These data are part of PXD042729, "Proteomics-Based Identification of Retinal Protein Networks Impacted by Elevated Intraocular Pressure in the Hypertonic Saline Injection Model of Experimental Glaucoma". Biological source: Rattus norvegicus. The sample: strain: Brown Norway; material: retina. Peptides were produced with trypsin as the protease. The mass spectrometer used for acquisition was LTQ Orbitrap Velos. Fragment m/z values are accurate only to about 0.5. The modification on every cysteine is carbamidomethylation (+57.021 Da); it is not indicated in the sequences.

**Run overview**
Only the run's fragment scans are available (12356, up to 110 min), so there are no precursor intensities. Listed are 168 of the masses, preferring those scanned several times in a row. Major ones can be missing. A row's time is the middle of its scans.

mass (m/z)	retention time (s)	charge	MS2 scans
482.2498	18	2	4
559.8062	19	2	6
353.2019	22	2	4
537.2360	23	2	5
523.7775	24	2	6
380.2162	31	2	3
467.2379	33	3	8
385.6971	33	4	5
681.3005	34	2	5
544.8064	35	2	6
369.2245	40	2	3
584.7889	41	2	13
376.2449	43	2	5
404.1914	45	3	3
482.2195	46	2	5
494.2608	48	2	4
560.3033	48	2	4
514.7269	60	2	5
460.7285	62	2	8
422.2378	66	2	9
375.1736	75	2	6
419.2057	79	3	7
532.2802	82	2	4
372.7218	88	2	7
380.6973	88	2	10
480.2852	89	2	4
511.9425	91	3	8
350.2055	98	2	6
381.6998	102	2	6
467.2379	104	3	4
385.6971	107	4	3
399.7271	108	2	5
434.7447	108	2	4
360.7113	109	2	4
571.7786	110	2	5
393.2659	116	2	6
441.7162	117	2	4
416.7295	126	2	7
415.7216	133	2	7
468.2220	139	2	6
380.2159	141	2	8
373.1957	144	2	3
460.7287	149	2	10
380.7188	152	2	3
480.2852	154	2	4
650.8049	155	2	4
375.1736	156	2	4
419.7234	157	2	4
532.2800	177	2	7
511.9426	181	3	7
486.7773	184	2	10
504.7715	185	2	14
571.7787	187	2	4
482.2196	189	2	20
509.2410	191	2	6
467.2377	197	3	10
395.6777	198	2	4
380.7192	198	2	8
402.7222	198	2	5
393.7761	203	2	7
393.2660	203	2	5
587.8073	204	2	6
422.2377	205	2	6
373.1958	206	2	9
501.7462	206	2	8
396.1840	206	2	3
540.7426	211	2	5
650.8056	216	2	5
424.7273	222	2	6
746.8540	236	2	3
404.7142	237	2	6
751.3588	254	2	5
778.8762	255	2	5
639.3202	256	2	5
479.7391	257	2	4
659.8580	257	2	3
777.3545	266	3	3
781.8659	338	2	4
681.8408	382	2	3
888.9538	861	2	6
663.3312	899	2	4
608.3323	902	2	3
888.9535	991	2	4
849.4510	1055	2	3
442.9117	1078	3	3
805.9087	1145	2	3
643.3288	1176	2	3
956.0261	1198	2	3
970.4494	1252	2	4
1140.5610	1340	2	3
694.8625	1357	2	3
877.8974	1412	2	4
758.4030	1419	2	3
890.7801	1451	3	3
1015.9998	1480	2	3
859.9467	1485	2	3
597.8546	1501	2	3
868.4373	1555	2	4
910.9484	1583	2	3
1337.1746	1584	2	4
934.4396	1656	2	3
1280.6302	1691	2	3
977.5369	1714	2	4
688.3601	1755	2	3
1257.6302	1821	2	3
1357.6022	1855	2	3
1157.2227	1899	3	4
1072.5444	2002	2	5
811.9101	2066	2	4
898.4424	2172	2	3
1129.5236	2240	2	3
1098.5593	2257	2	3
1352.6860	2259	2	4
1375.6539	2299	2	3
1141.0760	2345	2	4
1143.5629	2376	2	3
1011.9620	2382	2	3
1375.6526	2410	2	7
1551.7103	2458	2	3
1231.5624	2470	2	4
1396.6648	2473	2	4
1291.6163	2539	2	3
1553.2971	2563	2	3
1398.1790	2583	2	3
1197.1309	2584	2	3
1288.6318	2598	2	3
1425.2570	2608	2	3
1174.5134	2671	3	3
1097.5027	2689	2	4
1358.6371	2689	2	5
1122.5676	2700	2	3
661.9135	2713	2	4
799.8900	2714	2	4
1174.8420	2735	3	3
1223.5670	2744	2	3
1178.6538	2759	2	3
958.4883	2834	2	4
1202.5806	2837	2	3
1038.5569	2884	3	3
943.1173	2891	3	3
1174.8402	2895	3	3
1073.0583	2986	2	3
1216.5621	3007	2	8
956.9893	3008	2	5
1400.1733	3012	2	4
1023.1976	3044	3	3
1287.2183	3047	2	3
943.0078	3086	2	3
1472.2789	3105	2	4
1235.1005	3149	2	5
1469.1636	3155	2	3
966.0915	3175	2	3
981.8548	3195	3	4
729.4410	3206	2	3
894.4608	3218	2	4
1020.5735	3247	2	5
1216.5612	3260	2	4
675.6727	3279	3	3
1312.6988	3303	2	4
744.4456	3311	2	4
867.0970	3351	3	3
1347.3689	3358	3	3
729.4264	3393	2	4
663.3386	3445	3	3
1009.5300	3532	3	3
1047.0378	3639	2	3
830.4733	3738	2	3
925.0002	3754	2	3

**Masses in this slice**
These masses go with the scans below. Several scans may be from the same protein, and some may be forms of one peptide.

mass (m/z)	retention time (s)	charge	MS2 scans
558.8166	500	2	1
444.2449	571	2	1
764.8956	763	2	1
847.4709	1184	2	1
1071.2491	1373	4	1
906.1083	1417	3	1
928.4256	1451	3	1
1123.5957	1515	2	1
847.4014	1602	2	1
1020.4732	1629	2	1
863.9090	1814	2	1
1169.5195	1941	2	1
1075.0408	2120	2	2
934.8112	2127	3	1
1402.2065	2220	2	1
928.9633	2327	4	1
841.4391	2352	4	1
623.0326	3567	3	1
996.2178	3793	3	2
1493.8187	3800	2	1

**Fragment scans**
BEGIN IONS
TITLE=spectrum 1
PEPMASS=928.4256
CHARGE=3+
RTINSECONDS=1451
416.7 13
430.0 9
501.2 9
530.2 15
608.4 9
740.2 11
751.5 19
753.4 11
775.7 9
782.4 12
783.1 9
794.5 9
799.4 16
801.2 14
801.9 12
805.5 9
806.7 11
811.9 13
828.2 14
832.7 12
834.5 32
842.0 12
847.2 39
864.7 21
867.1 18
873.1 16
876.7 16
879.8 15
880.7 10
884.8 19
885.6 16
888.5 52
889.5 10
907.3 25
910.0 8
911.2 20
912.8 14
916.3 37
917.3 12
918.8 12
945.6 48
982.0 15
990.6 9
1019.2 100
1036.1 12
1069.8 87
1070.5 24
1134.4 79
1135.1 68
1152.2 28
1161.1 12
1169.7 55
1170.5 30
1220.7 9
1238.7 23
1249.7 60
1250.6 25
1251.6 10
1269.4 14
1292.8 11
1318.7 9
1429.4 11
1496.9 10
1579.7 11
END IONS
Candidates:
1. VSVCAETFNPDEEEDNDPRVVHPK - 0.90
Peak identities: 740.2: b(13)²⁺; 782.4: y(13)²⁺; 832.7: y(7); 888.5: y(15)²⁺; 910.0: b(16)-H2O²⁺; 918.8: b(16)²⁺; 945.6: y(16)²⁺; 1019.2: y(17)²⁺; 1069.8: y(18)²⁺; 1134.4: y(19)²⁺; 1169.7: y(20)²⁺; 1249.7: y(21)²⁺

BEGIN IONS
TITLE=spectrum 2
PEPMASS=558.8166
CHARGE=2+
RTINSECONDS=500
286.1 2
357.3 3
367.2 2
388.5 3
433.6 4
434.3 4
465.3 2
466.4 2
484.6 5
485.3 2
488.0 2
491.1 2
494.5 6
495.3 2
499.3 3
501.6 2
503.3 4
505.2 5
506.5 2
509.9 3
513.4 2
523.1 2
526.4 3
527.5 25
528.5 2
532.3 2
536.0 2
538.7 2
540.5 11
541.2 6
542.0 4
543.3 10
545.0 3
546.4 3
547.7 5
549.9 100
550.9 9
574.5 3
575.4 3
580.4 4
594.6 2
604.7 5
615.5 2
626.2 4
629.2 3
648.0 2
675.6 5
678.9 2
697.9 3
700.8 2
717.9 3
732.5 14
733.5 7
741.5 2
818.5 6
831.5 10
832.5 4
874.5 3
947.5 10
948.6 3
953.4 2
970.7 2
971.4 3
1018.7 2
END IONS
Candidates:
1. EGVVGAVEKTK - 0.99
Peak identities: 286.1: b(3); 357.3: a(4); 367.2: b(4)-H2O; 513.4: b(6); 549.9: p-H2O²⁺; 675.6: y(6); 732.5: y(7); 733.5: y(7) M+1; 741.5: b(8); 831.5: y(8); 832.5: y(8) M+1

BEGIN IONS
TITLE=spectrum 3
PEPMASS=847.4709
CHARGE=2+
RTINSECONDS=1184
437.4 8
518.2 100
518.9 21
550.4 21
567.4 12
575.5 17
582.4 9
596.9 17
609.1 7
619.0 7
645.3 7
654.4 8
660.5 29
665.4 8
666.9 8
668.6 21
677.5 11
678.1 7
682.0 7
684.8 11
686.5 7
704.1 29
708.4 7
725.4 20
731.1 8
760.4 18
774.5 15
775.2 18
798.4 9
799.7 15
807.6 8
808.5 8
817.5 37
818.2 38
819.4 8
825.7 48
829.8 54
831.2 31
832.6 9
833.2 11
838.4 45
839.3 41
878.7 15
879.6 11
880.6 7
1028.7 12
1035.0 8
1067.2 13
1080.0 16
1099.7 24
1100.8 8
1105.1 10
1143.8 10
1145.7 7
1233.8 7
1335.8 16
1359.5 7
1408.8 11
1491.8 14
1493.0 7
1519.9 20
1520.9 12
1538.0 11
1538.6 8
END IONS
Candidates:
1. INSTEDRAVLHVALR - 0.99
Peak identities: 518.2: y(9)²⁺; 550.4: b(10)²⁺; 575.5: y(10)²⁺; 619.0: b(11)²⁺; 660.5: b(6); 668.6: b(12)²⁺; 704.1: b(13)²⁺; 708.4: y(6); 807.6: y(7); 838.4: p-H2O²⁺; 878.7: y(8); 1099.7: b(10); 1100.8: b(10) M+1; 1335.8: b(12); 1519.9: b(14); 1520.9: b(14) M+1

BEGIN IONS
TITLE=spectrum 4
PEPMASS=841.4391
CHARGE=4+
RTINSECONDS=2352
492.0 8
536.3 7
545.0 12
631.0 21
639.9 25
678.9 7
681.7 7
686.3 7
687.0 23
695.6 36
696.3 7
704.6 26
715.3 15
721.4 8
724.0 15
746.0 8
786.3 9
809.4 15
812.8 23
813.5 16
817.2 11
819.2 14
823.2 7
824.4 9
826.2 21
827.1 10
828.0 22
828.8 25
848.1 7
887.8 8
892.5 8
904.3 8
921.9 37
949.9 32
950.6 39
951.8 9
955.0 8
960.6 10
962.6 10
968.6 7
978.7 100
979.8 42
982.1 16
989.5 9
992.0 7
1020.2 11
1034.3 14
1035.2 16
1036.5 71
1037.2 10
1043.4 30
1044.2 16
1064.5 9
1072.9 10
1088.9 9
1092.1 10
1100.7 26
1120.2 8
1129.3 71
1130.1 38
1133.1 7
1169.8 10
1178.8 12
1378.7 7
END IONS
Candidates:
1. GLTGNPGVQGPEGKLGPLGAPGEDGR[+0.9840]PGPPGSIGIR - 0.25
2. GLTGNPGVQ[+0.9840]GPEGKLGPLGAPGEDGRPGPPGSIGIR - 0.05
These differ only in where the modification sits.
Peak identities for the first candidate: 824.4: b(9); 949.9: b(21)²⁺; 950.6: y(10); 951.8: y(10) M+1; 960.6: b(11)-H2O; 1036.5: y(22)²⁺

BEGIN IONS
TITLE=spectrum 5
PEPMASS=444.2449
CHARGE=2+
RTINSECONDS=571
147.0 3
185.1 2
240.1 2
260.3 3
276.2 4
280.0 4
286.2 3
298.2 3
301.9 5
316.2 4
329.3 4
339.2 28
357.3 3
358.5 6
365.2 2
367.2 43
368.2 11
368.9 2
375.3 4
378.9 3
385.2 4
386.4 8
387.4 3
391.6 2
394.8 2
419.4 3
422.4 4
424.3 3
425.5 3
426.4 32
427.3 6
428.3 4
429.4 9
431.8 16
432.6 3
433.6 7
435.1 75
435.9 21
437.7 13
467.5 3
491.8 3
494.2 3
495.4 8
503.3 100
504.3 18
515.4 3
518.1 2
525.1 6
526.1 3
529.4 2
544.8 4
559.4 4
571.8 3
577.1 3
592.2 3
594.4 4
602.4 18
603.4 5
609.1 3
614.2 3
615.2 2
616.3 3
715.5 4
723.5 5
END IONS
Compared with scan 2, this peptide measures about 229.14 Da lighter. The peaks in common include that scan's b(3). Shifted by that mass: that scan's y(7) to 503.3 (y(5) here), y(8) to 602.4 (y(6) here).
Candidates:
1. EGVVGAVEK - 0.95
Peak identities: 147.0: y(1); 276.2: y(2); 286.2: b(3); 367.2: b(4)-H2O; 368.2: b(4)-H2O M+1; 375.3: y(3); 385.2: b(4); 424.3: b(5)-H2O; 435.1: p-H2O²⁺; 495.4: b(6)-H2O; 503.3: y(5); 504.3: y(5) M+1; 594.4: b(7)-H2O; 602.4: y(6); 603.4: y(6) M+1; 723.5: b(8)-H2O

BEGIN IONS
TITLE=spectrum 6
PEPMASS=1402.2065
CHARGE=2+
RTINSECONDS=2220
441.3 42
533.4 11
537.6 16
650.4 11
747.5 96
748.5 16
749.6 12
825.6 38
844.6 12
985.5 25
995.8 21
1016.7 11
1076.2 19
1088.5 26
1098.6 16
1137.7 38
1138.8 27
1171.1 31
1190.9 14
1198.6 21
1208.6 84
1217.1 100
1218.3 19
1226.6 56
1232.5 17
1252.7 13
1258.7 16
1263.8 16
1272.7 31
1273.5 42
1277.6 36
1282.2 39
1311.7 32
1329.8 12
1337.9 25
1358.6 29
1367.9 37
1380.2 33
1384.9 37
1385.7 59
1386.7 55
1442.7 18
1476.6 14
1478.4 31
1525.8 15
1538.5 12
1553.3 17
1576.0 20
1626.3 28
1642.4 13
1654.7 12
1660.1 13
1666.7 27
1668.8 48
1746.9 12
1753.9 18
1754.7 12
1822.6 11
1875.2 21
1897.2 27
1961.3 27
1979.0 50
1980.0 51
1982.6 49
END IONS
Candidates:
1. KIEPELDGSSAVTSHDSSTN[+0.9840]GLIGFIK - 0.85
Peak identities: 747.5: y(7); 748.5: y(7) M+1; 825.6: b(7); 1137.7: y(11); 1138.8: y(11) M+1; 1198.6: a(12); 1217.1: y(24)²⁺; 1226.6: b(12); 1252.7: y(12); 1272.7: b(25)²⁺ or y(25)-H2O²⁺; 1666.7: b(16); 1753.9: b(17); 1754.7: b(17) M+1; 1979.0: y(20); 1980.0: y(20) M+1

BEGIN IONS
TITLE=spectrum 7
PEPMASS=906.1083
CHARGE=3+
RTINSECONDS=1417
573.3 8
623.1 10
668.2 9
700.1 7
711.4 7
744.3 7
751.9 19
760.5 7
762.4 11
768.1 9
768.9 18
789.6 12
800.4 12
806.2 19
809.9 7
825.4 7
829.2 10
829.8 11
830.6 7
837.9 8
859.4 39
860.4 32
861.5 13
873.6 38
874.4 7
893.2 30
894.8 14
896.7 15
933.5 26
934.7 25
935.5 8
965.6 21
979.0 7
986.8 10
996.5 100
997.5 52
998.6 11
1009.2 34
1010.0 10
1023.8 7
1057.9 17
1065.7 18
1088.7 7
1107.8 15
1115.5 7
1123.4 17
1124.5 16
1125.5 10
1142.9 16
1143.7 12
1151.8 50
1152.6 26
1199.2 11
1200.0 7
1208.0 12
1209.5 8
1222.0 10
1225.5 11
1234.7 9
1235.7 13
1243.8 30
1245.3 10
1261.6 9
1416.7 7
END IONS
Candidates:
1. VMALGDLSKPSDGAIEENEQQDNKK - 0.90
Peak identities: 751.9: y(13)²⁺; 760.5: y(6); 965.6: y(17)²⁺; 979.0: b(19)²⁺; 1009.2: y(18)²⁺; 1065.7: y(19)²⁺; 1115.5: y(9)-NH3; 1123.4: y(20)²⁺; 1151.8: y(21)²⁺; 1208.0: y(22)²⁺; 1222.0: b(23)²⁺; 1243.8: y(23)²⁺; 1261.6: y(10)

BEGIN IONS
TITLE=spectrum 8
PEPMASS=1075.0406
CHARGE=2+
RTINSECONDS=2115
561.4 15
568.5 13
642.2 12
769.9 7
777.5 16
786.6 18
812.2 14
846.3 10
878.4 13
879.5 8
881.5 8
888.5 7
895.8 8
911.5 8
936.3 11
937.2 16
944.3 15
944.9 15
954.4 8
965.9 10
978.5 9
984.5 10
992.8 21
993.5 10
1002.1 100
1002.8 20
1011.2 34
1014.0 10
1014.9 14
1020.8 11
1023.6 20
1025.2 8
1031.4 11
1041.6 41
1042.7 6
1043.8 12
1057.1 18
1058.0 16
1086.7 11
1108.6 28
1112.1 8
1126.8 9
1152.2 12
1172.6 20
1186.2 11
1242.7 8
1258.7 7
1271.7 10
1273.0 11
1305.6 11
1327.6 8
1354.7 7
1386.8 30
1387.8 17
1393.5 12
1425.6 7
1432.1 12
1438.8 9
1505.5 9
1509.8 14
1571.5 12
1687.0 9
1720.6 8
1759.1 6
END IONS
Candidates:
1. SIMMDGKDVMPEVNKVLDK - 0.99
Peak identities: 786.6: y(14)²⁺; 878.4: b(8); 879.5: b(8) M+1; 944.3: y(8) or b(17)²⁺; 1002.1: b(18)²⁺; 1023.6: y(9)-H2O; 1041.6: y(9); 1042.7: y(9) M+1; 1108.6: b(10); 1172.6: y(10); 1271.7: y(11); 1386.8: y(12); 1387.8: y(12) M+1; 1687.0: y(15)

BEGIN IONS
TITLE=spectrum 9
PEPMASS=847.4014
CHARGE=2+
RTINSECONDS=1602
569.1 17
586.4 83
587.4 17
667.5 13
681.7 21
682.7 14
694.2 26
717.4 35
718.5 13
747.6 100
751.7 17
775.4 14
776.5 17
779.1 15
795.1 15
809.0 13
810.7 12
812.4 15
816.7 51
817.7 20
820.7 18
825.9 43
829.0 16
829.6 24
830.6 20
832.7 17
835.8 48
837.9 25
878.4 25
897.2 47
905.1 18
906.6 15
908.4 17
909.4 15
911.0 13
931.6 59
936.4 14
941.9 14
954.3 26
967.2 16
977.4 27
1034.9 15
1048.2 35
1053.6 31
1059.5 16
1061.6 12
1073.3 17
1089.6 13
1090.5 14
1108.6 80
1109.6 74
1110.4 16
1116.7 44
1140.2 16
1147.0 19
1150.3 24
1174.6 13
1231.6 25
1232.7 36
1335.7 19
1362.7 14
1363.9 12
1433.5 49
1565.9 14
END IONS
Against scan 8, the neutral mass is about 455.28 Da lighter. Shared peaks include scan 8's b(8) and b(10). Shifted by that mass: that scan's y(9) to 586.4 (y(5) here), y(10) to 717.4 (y(6) here), y(11) to 816.7 (y(7) here), y(12) to 931.6 (y(8) here), y(15) to 1231.6 (y(11) here).
Candidates:
1. SIMMDGKDVMPEVNK - 0.99
Peak identities: 586.4: y(5); 587.4: y(5) M+1; 717.4: y(6); 718.5: y(6) M+1; 747.6: y(13)²⁺; 816.7: y(7); 817.7: y(7) M+1; 878.4: b(8); 931.6: y(8); 977.4: b(9); 1059.5: y(9); 1090.5: b(10)-H2O; 1108.6: b(10); 1116.7: y(10); 1231.6: y(11); 1362.7: y(12); 1433.5: b(13)

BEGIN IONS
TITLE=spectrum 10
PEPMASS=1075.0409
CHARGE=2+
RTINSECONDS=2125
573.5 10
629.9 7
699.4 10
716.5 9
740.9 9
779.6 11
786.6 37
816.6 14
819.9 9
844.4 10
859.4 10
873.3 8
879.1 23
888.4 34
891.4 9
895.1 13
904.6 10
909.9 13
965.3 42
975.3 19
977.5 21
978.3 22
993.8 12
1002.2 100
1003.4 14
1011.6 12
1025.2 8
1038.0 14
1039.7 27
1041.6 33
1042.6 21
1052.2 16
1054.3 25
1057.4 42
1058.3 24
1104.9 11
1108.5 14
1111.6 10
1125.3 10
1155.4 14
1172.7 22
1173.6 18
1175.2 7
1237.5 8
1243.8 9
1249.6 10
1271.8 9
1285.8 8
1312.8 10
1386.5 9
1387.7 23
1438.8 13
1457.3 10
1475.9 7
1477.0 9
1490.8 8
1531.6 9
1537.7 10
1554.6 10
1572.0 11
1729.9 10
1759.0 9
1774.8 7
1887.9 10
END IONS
Same precursor as scan 8 and at about the same time. Shared peaks include that scan's b(10), b(18)²⁺, y(9), y(10), y(11) and y(14)²⁺.
Candidates:
1. SIMMDGKDVMPEVNKVLDK - 0.99
Peak identities: 699.4: y(6)-NH3; 716.5: y(6); 786.6: y(14)²⁺; 888.4: b(16)²⁺; 975.3: y(17)²⁺; 977.5: b(9); 1002.2: b(18)²⁺; 1041.6: y(9); 1042.6: y(9) M+1; 1108.5: b(10); 1172.7: y(10); 1173.6: y(10) M+1; 1271.8: y(11); 1572.0: y(14); 1774.8: b(16); 1887.9: b(17)

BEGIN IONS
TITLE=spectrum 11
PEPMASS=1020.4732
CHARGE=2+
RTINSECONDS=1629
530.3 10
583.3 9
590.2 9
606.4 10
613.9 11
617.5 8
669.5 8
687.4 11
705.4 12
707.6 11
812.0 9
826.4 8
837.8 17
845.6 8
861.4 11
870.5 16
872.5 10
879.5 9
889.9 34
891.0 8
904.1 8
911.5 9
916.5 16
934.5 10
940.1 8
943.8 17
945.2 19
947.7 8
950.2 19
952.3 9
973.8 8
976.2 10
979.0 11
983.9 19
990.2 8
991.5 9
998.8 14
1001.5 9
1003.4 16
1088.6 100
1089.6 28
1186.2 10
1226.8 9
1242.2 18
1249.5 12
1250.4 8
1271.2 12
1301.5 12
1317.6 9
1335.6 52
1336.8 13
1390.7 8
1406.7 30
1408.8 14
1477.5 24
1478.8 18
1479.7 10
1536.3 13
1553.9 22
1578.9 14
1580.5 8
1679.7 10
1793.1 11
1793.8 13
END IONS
Candidates:
1. TCSLTAASCPHFCSVLTK - 0.99
Peak identities: 606.4: a(6); 687.4: b(7)-H2O; 705.4: b(7); 889.9: y(16)²⁺; 934.5: b(9)-H2O; 952.3: b(9); 991.5: y(8); 1088.6: y(9); 1089.6: y(9) M+1; 1317.6: y(11)-H2O; 1335.6: y(11); 1336.8: y(11) M+1; 1406.7: y(12); 1578.9: y(14); 1580.5: b(14); 1679.7: b(15)

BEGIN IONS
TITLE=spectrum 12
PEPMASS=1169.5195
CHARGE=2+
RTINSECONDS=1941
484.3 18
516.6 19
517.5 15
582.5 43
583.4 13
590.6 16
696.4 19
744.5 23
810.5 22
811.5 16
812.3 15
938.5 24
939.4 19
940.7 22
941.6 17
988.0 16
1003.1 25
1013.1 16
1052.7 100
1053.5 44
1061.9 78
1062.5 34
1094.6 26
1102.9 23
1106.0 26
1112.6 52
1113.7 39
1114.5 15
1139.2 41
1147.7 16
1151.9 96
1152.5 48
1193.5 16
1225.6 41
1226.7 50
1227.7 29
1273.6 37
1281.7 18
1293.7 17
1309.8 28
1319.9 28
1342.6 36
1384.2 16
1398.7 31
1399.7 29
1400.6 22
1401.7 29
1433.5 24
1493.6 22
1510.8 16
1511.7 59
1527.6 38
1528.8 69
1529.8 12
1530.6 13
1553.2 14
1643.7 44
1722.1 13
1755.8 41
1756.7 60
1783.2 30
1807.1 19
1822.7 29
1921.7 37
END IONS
Candidates:
1. TDEHVIDQ[+0.9840]GDDGDNFYVIER - 0.90
Peak identities: 516.6: y(4); 582.5: b(5); 583.4: b(5) M+1; 810.5: b(7); 940.7: y(7); 988.0: y(17)-H2O²⁺; 1061.9: y(18)²⁺; 1094.6: b(10)-NH3 or y(9)-H2O; 1112.6: y(9); 1113.7: y(9) M+1; 1226.7: b(11); 1342.6: y(11); 1398.7: b(13); 1528.8: y(13); 1529.8: y(13) M+1; 1643.7: y(14); 1756.7: y(15); 1822.7: b(16); 1921.7: b(17)

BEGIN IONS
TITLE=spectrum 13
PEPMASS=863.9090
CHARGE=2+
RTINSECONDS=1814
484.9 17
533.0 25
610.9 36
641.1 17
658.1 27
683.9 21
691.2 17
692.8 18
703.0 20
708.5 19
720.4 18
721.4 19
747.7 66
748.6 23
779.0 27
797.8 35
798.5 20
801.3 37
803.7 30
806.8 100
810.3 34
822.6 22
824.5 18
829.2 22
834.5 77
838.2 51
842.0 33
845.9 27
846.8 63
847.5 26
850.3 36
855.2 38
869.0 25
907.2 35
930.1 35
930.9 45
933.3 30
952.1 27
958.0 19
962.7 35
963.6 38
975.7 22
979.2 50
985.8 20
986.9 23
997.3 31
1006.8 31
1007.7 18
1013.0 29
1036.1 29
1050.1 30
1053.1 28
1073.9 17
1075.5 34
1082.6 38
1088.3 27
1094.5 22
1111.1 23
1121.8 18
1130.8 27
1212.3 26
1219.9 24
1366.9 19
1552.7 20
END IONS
Candidates:
1. DNMFSGLKINSTEDR - 0.99
Peak identities: 721.4: y(6); 806.8: y(14)²⁺; 834.5: y(7); 855.2: p-H2O²⁺; 962.7: y(8); 1006.8: b(9); 1007.7: b(9) M+1; 1075.5: y(9); 1219.9: y(11); 1366.9: y(12); 1552.7: b(14)

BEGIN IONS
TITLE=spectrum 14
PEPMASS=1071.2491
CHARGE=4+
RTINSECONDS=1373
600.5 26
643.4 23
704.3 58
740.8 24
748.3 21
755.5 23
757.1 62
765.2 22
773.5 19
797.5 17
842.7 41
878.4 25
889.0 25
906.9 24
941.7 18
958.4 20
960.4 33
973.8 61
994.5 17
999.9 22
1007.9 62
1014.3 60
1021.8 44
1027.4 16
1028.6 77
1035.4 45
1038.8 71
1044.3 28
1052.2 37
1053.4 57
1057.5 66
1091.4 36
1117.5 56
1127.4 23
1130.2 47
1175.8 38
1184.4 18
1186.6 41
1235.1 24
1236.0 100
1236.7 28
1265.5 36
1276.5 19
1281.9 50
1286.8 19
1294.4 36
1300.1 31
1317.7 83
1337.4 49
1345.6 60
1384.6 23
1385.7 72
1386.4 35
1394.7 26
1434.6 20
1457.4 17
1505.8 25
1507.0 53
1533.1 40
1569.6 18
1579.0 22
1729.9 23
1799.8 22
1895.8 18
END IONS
Candidates:
1. EQRGEEADKSAPEQEQPATVSQEEDQVSAIHSSEGLEQK via the M+1 peak - 0.70
Peak identities: 643.4: y(12)²⁺; 757.1: y(14)²⁺ or b(21)³⁺; 773.5: y(7)-NH3; 842.7: b(23)³⁺ or b(15)²⁺; 906.9: b(16)²⁺; 1014.3: y(9); 1028.6: b(28)³⁺; 1052.2: b(29)³⁺; 1091.4: b(20)²⁺; 1127.4: y(10); 1184.4: b(11)-NH3; 1186.6: y(22)²⁺; 1235.1: y(23)²⁺; 1236.7: b(34)³⁺; 1384.6: y(13)

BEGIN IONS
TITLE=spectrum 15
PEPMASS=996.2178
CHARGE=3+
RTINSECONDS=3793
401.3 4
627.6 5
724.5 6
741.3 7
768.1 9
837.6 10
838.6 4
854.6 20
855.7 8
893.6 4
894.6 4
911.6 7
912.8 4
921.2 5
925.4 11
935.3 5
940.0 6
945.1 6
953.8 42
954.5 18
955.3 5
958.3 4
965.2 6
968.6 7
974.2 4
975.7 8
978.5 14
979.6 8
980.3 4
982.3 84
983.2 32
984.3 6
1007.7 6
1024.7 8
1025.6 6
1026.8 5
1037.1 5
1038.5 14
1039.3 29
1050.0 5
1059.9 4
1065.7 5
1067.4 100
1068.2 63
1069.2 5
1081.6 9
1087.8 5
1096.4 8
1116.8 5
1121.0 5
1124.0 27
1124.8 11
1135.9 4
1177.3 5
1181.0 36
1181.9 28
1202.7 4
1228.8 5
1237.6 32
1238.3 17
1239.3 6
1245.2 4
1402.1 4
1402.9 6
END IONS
Candidates:
1. AITDIINIGIGGSDLGPLMVTEALKPYSK - 0.90
Peak identities: 401.3: b(4); 627.6: b(6); 724.5: b(7)-NH3; 741.3: b(7); 837.6: b(8)-NH3; 838.6: b(8)-NH3 M+1; 854.6: b(8); 855.7: b(8) M+1; 893.6: b(9)-H2O; 894.6: b(9)-NH3; 911.6: b(9); 912.8: b(9) M+1; 925.4: y(17)²⁺; 953.8: y(18)²⁺; 982.3: y(19)²⁺; 1007.7: b(10)-NH3; 1024.7: b(10); 1025.6: b(10) M+1; 1038.5: y(20)²⁺; 1067.4: y(21)²⁺; 1081.6: b(11); 1124.0: y(22)²⁺; 1181.0: y(23)²⁺; 1237.6: y(24)²⁺

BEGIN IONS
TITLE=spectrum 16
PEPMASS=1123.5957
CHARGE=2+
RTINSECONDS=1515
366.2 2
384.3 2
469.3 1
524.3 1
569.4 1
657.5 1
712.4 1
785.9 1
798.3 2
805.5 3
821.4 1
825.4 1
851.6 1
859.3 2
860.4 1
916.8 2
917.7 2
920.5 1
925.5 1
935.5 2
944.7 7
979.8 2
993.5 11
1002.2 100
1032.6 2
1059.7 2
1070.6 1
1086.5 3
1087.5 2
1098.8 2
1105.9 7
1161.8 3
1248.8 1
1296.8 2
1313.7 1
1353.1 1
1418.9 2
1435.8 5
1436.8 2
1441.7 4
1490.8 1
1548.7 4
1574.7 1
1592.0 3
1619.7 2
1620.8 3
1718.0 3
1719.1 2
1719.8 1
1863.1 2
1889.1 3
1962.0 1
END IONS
Candidates:
1. HFVALSTNTDKVKEFGIDPK - 0.99
Peak identities: 366.2: b(3)-H2O; 805.5: y(7); 916.8: y(8)-NH3; 935.5: b(17)-H2O²⁺; 944.7: b(17)²⁺; 993.5: b(18)-H2O²⁺ or b(18)-NH3²⁺; 1002.2: b(18)²⁺; 1086.5: b(10); 1087.5: b(10) M+1; 1441.7: b(13); 1592.0: y(14); 1718.0: b(15); 1719.1: b(15) M+1

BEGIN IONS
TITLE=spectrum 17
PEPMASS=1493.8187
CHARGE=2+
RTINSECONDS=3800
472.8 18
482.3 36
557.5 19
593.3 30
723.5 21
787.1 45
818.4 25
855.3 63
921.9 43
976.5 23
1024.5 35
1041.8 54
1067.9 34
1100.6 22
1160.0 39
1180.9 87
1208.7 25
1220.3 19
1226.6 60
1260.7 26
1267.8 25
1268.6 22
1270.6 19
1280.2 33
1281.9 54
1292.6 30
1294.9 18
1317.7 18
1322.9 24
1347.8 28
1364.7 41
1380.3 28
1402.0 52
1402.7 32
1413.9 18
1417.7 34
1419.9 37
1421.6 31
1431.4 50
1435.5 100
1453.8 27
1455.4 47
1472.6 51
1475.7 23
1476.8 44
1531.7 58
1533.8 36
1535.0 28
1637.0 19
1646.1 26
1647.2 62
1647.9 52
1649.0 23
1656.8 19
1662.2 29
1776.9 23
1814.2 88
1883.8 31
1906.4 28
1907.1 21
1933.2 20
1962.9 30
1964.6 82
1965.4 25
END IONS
Candidates:
1. AITDIINIGIGGSDLGPLMVTEALKPYSK - 0.90
Peak identities: 723.5: b(7)-H2O; 1024.5: b(10); 1180.9: y(23)²⁺; 1208.7: b(13)-NH3; 1322.9: b(14)-H2O; 1402.0: y(27)²⁺; 1453.8: b(15); 1476.8: y(13); 1533.8: y(14); 1535.0: y(14) M+1; 1647.2: y(15); 1933.2: b(20)-H2O; 1962.9: y(19)

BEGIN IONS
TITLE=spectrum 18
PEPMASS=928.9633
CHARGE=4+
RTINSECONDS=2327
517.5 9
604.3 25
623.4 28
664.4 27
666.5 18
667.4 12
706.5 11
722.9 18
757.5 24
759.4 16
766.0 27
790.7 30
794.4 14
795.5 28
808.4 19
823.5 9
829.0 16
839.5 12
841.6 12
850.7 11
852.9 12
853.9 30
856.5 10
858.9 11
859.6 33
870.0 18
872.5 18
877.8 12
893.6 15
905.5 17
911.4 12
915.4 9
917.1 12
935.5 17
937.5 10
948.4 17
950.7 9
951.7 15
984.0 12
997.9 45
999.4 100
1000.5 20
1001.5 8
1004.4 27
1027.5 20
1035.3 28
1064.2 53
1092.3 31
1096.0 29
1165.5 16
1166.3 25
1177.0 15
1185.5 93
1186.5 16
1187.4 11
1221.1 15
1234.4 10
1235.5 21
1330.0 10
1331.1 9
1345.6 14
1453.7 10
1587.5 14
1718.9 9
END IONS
Candidates:
1. SGARVDYQTGPIVWGEPGTNGQHAFYQLIHQGTK - 0.90
Peak identities: 623.4: b(12)²⁺; 666.5: y(18)³⁺ or y(6)-NH3; 766.0: b(14)²⁺; 790.7: y(21)³⁺; 794.4: b(15)²⁺; 858.9: b(16)²⁺; 893.6: y(24)³⁺; 950.7: y(17)²⁺; 999.4: y(18)²⁺; 1035.3: b(10) or b(20)-NH3²⁺; 1092.3: y(20)²⁺; 1185.5: y(21)²⁺

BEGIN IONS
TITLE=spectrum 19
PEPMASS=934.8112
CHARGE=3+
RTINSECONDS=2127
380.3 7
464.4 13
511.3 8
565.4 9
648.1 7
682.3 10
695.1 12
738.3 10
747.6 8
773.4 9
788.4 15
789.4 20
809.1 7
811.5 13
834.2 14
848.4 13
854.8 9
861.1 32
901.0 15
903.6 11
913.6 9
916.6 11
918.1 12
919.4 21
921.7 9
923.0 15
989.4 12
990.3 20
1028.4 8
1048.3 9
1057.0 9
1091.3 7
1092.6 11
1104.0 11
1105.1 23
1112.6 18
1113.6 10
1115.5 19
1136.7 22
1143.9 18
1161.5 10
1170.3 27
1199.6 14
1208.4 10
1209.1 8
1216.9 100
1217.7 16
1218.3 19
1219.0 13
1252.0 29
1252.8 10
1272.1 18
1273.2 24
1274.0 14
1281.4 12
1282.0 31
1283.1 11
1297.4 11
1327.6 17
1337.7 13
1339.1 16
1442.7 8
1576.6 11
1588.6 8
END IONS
Candidates:
1. KIEPELDGSSAVTSHDSSTNGLIGFIK - 0.99
Peak identities: 464.4: y(4); 648.1: b(19)³⁺; 695.1: y(13)²⁺; 738.3: y(14)²⁺; 747.6: y(7); 811.5: y(24)³⁺; 834.2: b(16)²⁺; 861.1: y(8); 989.4: y(20)²⁺; 1057.0: b(21)²⁺; 1104.0: y(22)²⁺; 1136.7: y(11); 1170.3: b(23)²⁺; 1216.9: y(24)²⁺; 1272.1: b(25)²⁺ or y(25)-H2O²⁺; 1281.4: y(25)²⁺; 1327.6: b(13); 1337.7: y(26)²⁺; 1576.6: y(15)

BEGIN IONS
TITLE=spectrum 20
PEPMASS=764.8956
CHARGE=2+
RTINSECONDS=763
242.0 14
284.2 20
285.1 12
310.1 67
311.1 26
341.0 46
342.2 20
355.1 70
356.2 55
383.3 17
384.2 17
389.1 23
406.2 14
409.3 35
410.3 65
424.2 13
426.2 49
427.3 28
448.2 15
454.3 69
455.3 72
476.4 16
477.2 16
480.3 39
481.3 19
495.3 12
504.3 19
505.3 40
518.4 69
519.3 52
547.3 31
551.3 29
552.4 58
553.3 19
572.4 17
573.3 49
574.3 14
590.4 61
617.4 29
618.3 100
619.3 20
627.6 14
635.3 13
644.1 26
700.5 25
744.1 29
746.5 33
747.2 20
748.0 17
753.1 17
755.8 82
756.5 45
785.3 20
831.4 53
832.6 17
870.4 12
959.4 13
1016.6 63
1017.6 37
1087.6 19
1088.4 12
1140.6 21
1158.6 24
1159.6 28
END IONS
Candidates:
1. ELQAAGKSPEELEK - 0.99
Peak identities: 389.1: y(3); 424.2: b(4)-H2O; 480.3: y(8)²⁺; 495.3: b(5)-H2O; 518.4: y(4); 552.4: b(6)-H2O; 627.6: b(12)²⁺; 644.1: y(12)²⁺; 700.5: y(13)²⁺; 755.8: p-H2O²⁺; 785.3: b(8); 831.4: y(7); 832.6: y(7) M+1; 959.4: y(8); 1016.6: y(9); 1017.6: y(9) M+1; 1087.6: y(10); 1088.4: y(10) M+1; 1140.6: b(11); 1158.6: y(11)

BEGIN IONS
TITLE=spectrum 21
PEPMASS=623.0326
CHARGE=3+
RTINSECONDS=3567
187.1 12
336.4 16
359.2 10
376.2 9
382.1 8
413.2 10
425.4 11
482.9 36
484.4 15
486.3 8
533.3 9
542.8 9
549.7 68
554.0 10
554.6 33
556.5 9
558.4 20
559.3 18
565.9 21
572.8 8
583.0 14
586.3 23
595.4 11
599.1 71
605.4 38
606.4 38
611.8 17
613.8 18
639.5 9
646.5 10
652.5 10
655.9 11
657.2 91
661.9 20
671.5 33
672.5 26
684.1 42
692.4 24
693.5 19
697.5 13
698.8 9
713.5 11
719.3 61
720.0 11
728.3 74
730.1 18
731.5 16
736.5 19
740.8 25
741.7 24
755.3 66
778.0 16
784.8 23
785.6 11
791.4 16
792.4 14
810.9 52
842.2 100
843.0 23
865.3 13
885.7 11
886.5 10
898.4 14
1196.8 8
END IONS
Candidates:
1. ALDIAAGITRDVLQALAR - 0.99
Peak identities: 336.4: y(6)²⁺; 359.2: y(3); 413.2: b(4); 482.9: b(10)-H2O²⁺; 484.4: b(5); 549.7: b(11)²⁺; 558.4: y(5); 599.1: b(12)²⁺; 646.5: b(13)-H2O²⁺; 657.2: y(12)²⁺; 671.5: y(6); 692.4: y(13)²⁺; 719.3: b(14)²⁺; 728.3: y(14)²⁺; 755.3: b(15)²⁺; 784.8: y(15)²⁺; 842.2: y(16)²⁺; 885.7: y(8); 898.4: y(17)²⁺; 1196.8: b(12)

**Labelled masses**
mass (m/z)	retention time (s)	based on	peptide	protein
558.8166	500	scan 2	EGVVGAVEKTK	Sncg
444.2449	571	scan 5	EGVVGAVEK	Sncg
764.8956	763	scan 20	ELQAAGKSPEELEK	Gpi
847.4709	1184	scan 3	INSTEDRAVLHVALR	Gpi
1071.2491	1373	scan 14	EQRGEEADKSAPEQEQPATVSQEEDQVSAIHSSEGLEQK via the M+1 peak (uncertain)	Epb41l3, if the peptide is right
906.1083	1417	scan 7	VMALGDLSKPSDGAIEENEQQDNKK	Slc24a1
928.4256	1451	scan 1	VSVCAETFNPDEEEDNDPRVVHPK	Prkar2a
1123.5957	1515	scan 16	HFVALSTNTDKVKEFGIDPK	Gpi
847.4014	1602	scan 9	SIMMDGKDVMPEVNK	Gpi
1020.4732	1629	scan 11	TCSLTAASCPHFCSVLTK	Rnh1
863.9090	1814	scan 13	DNMFSGLKINSTEDR	Gpi
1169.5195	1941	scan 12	TDEHVIDQ[+0.9840]GDDGDNFYVIER	Prkar2a
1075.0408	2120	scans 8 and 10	SIMMDGKDVMPEVNKVLDK	Gpi
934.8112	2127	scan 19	KIEPELDGSSAVTSHDSSTNGLIGFIK	Gpi
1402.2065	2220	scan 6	KIEPELDGSSAVTSHDSSTN[+0.9840]GLIGFIK	Gpi
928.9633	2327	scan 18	SGARVDYQTGPIVWGEPGTNGQHAFYQLIHQGTK	Gpi
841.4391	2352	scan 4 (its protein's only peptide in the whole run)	GLTGNPGVQGPEGKLGPLGAPGEDGR[+0.9840]PGPPGSIGIR (only a guess)	Col5a2, if the peptide is right (rests on one peptide)
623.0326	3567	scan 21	ALDIAAGITRDVLQALAR	Reep6
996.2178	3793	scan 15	AITDIINIGIGGSDLGPLMVTEALKPYSK	Gpi
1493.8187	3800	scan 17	AITDIINIGIGGSDLGPLMVTEALKPYSK	Gpi

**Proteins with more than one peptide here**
- Scans 1 and 12: 2 peptides of cAMP-dependent protein kinase type II-alpha regulatory subunit (Prkar2a, P12368). These scans cover residues 96-119 and 159-178 of its 401 residues.
- Scans 2 and 5: 2 peptides of Gamma-synuclein (Sncg, A0ABK0M4K4). These scans cover residues 72-82 of its 182 residues.
- Scans 3, 6, 8, 9, 10, 13, 15, 16, 17, 18, 19 and 20: 9 peptides of Glucose-6-phosphate isomerase (Gpi, Q6P6V0). These scans cover residues 82-104, 110-128, 148-176, 242-261, 367-400, 448-461 and 524-550 of its 558 residues.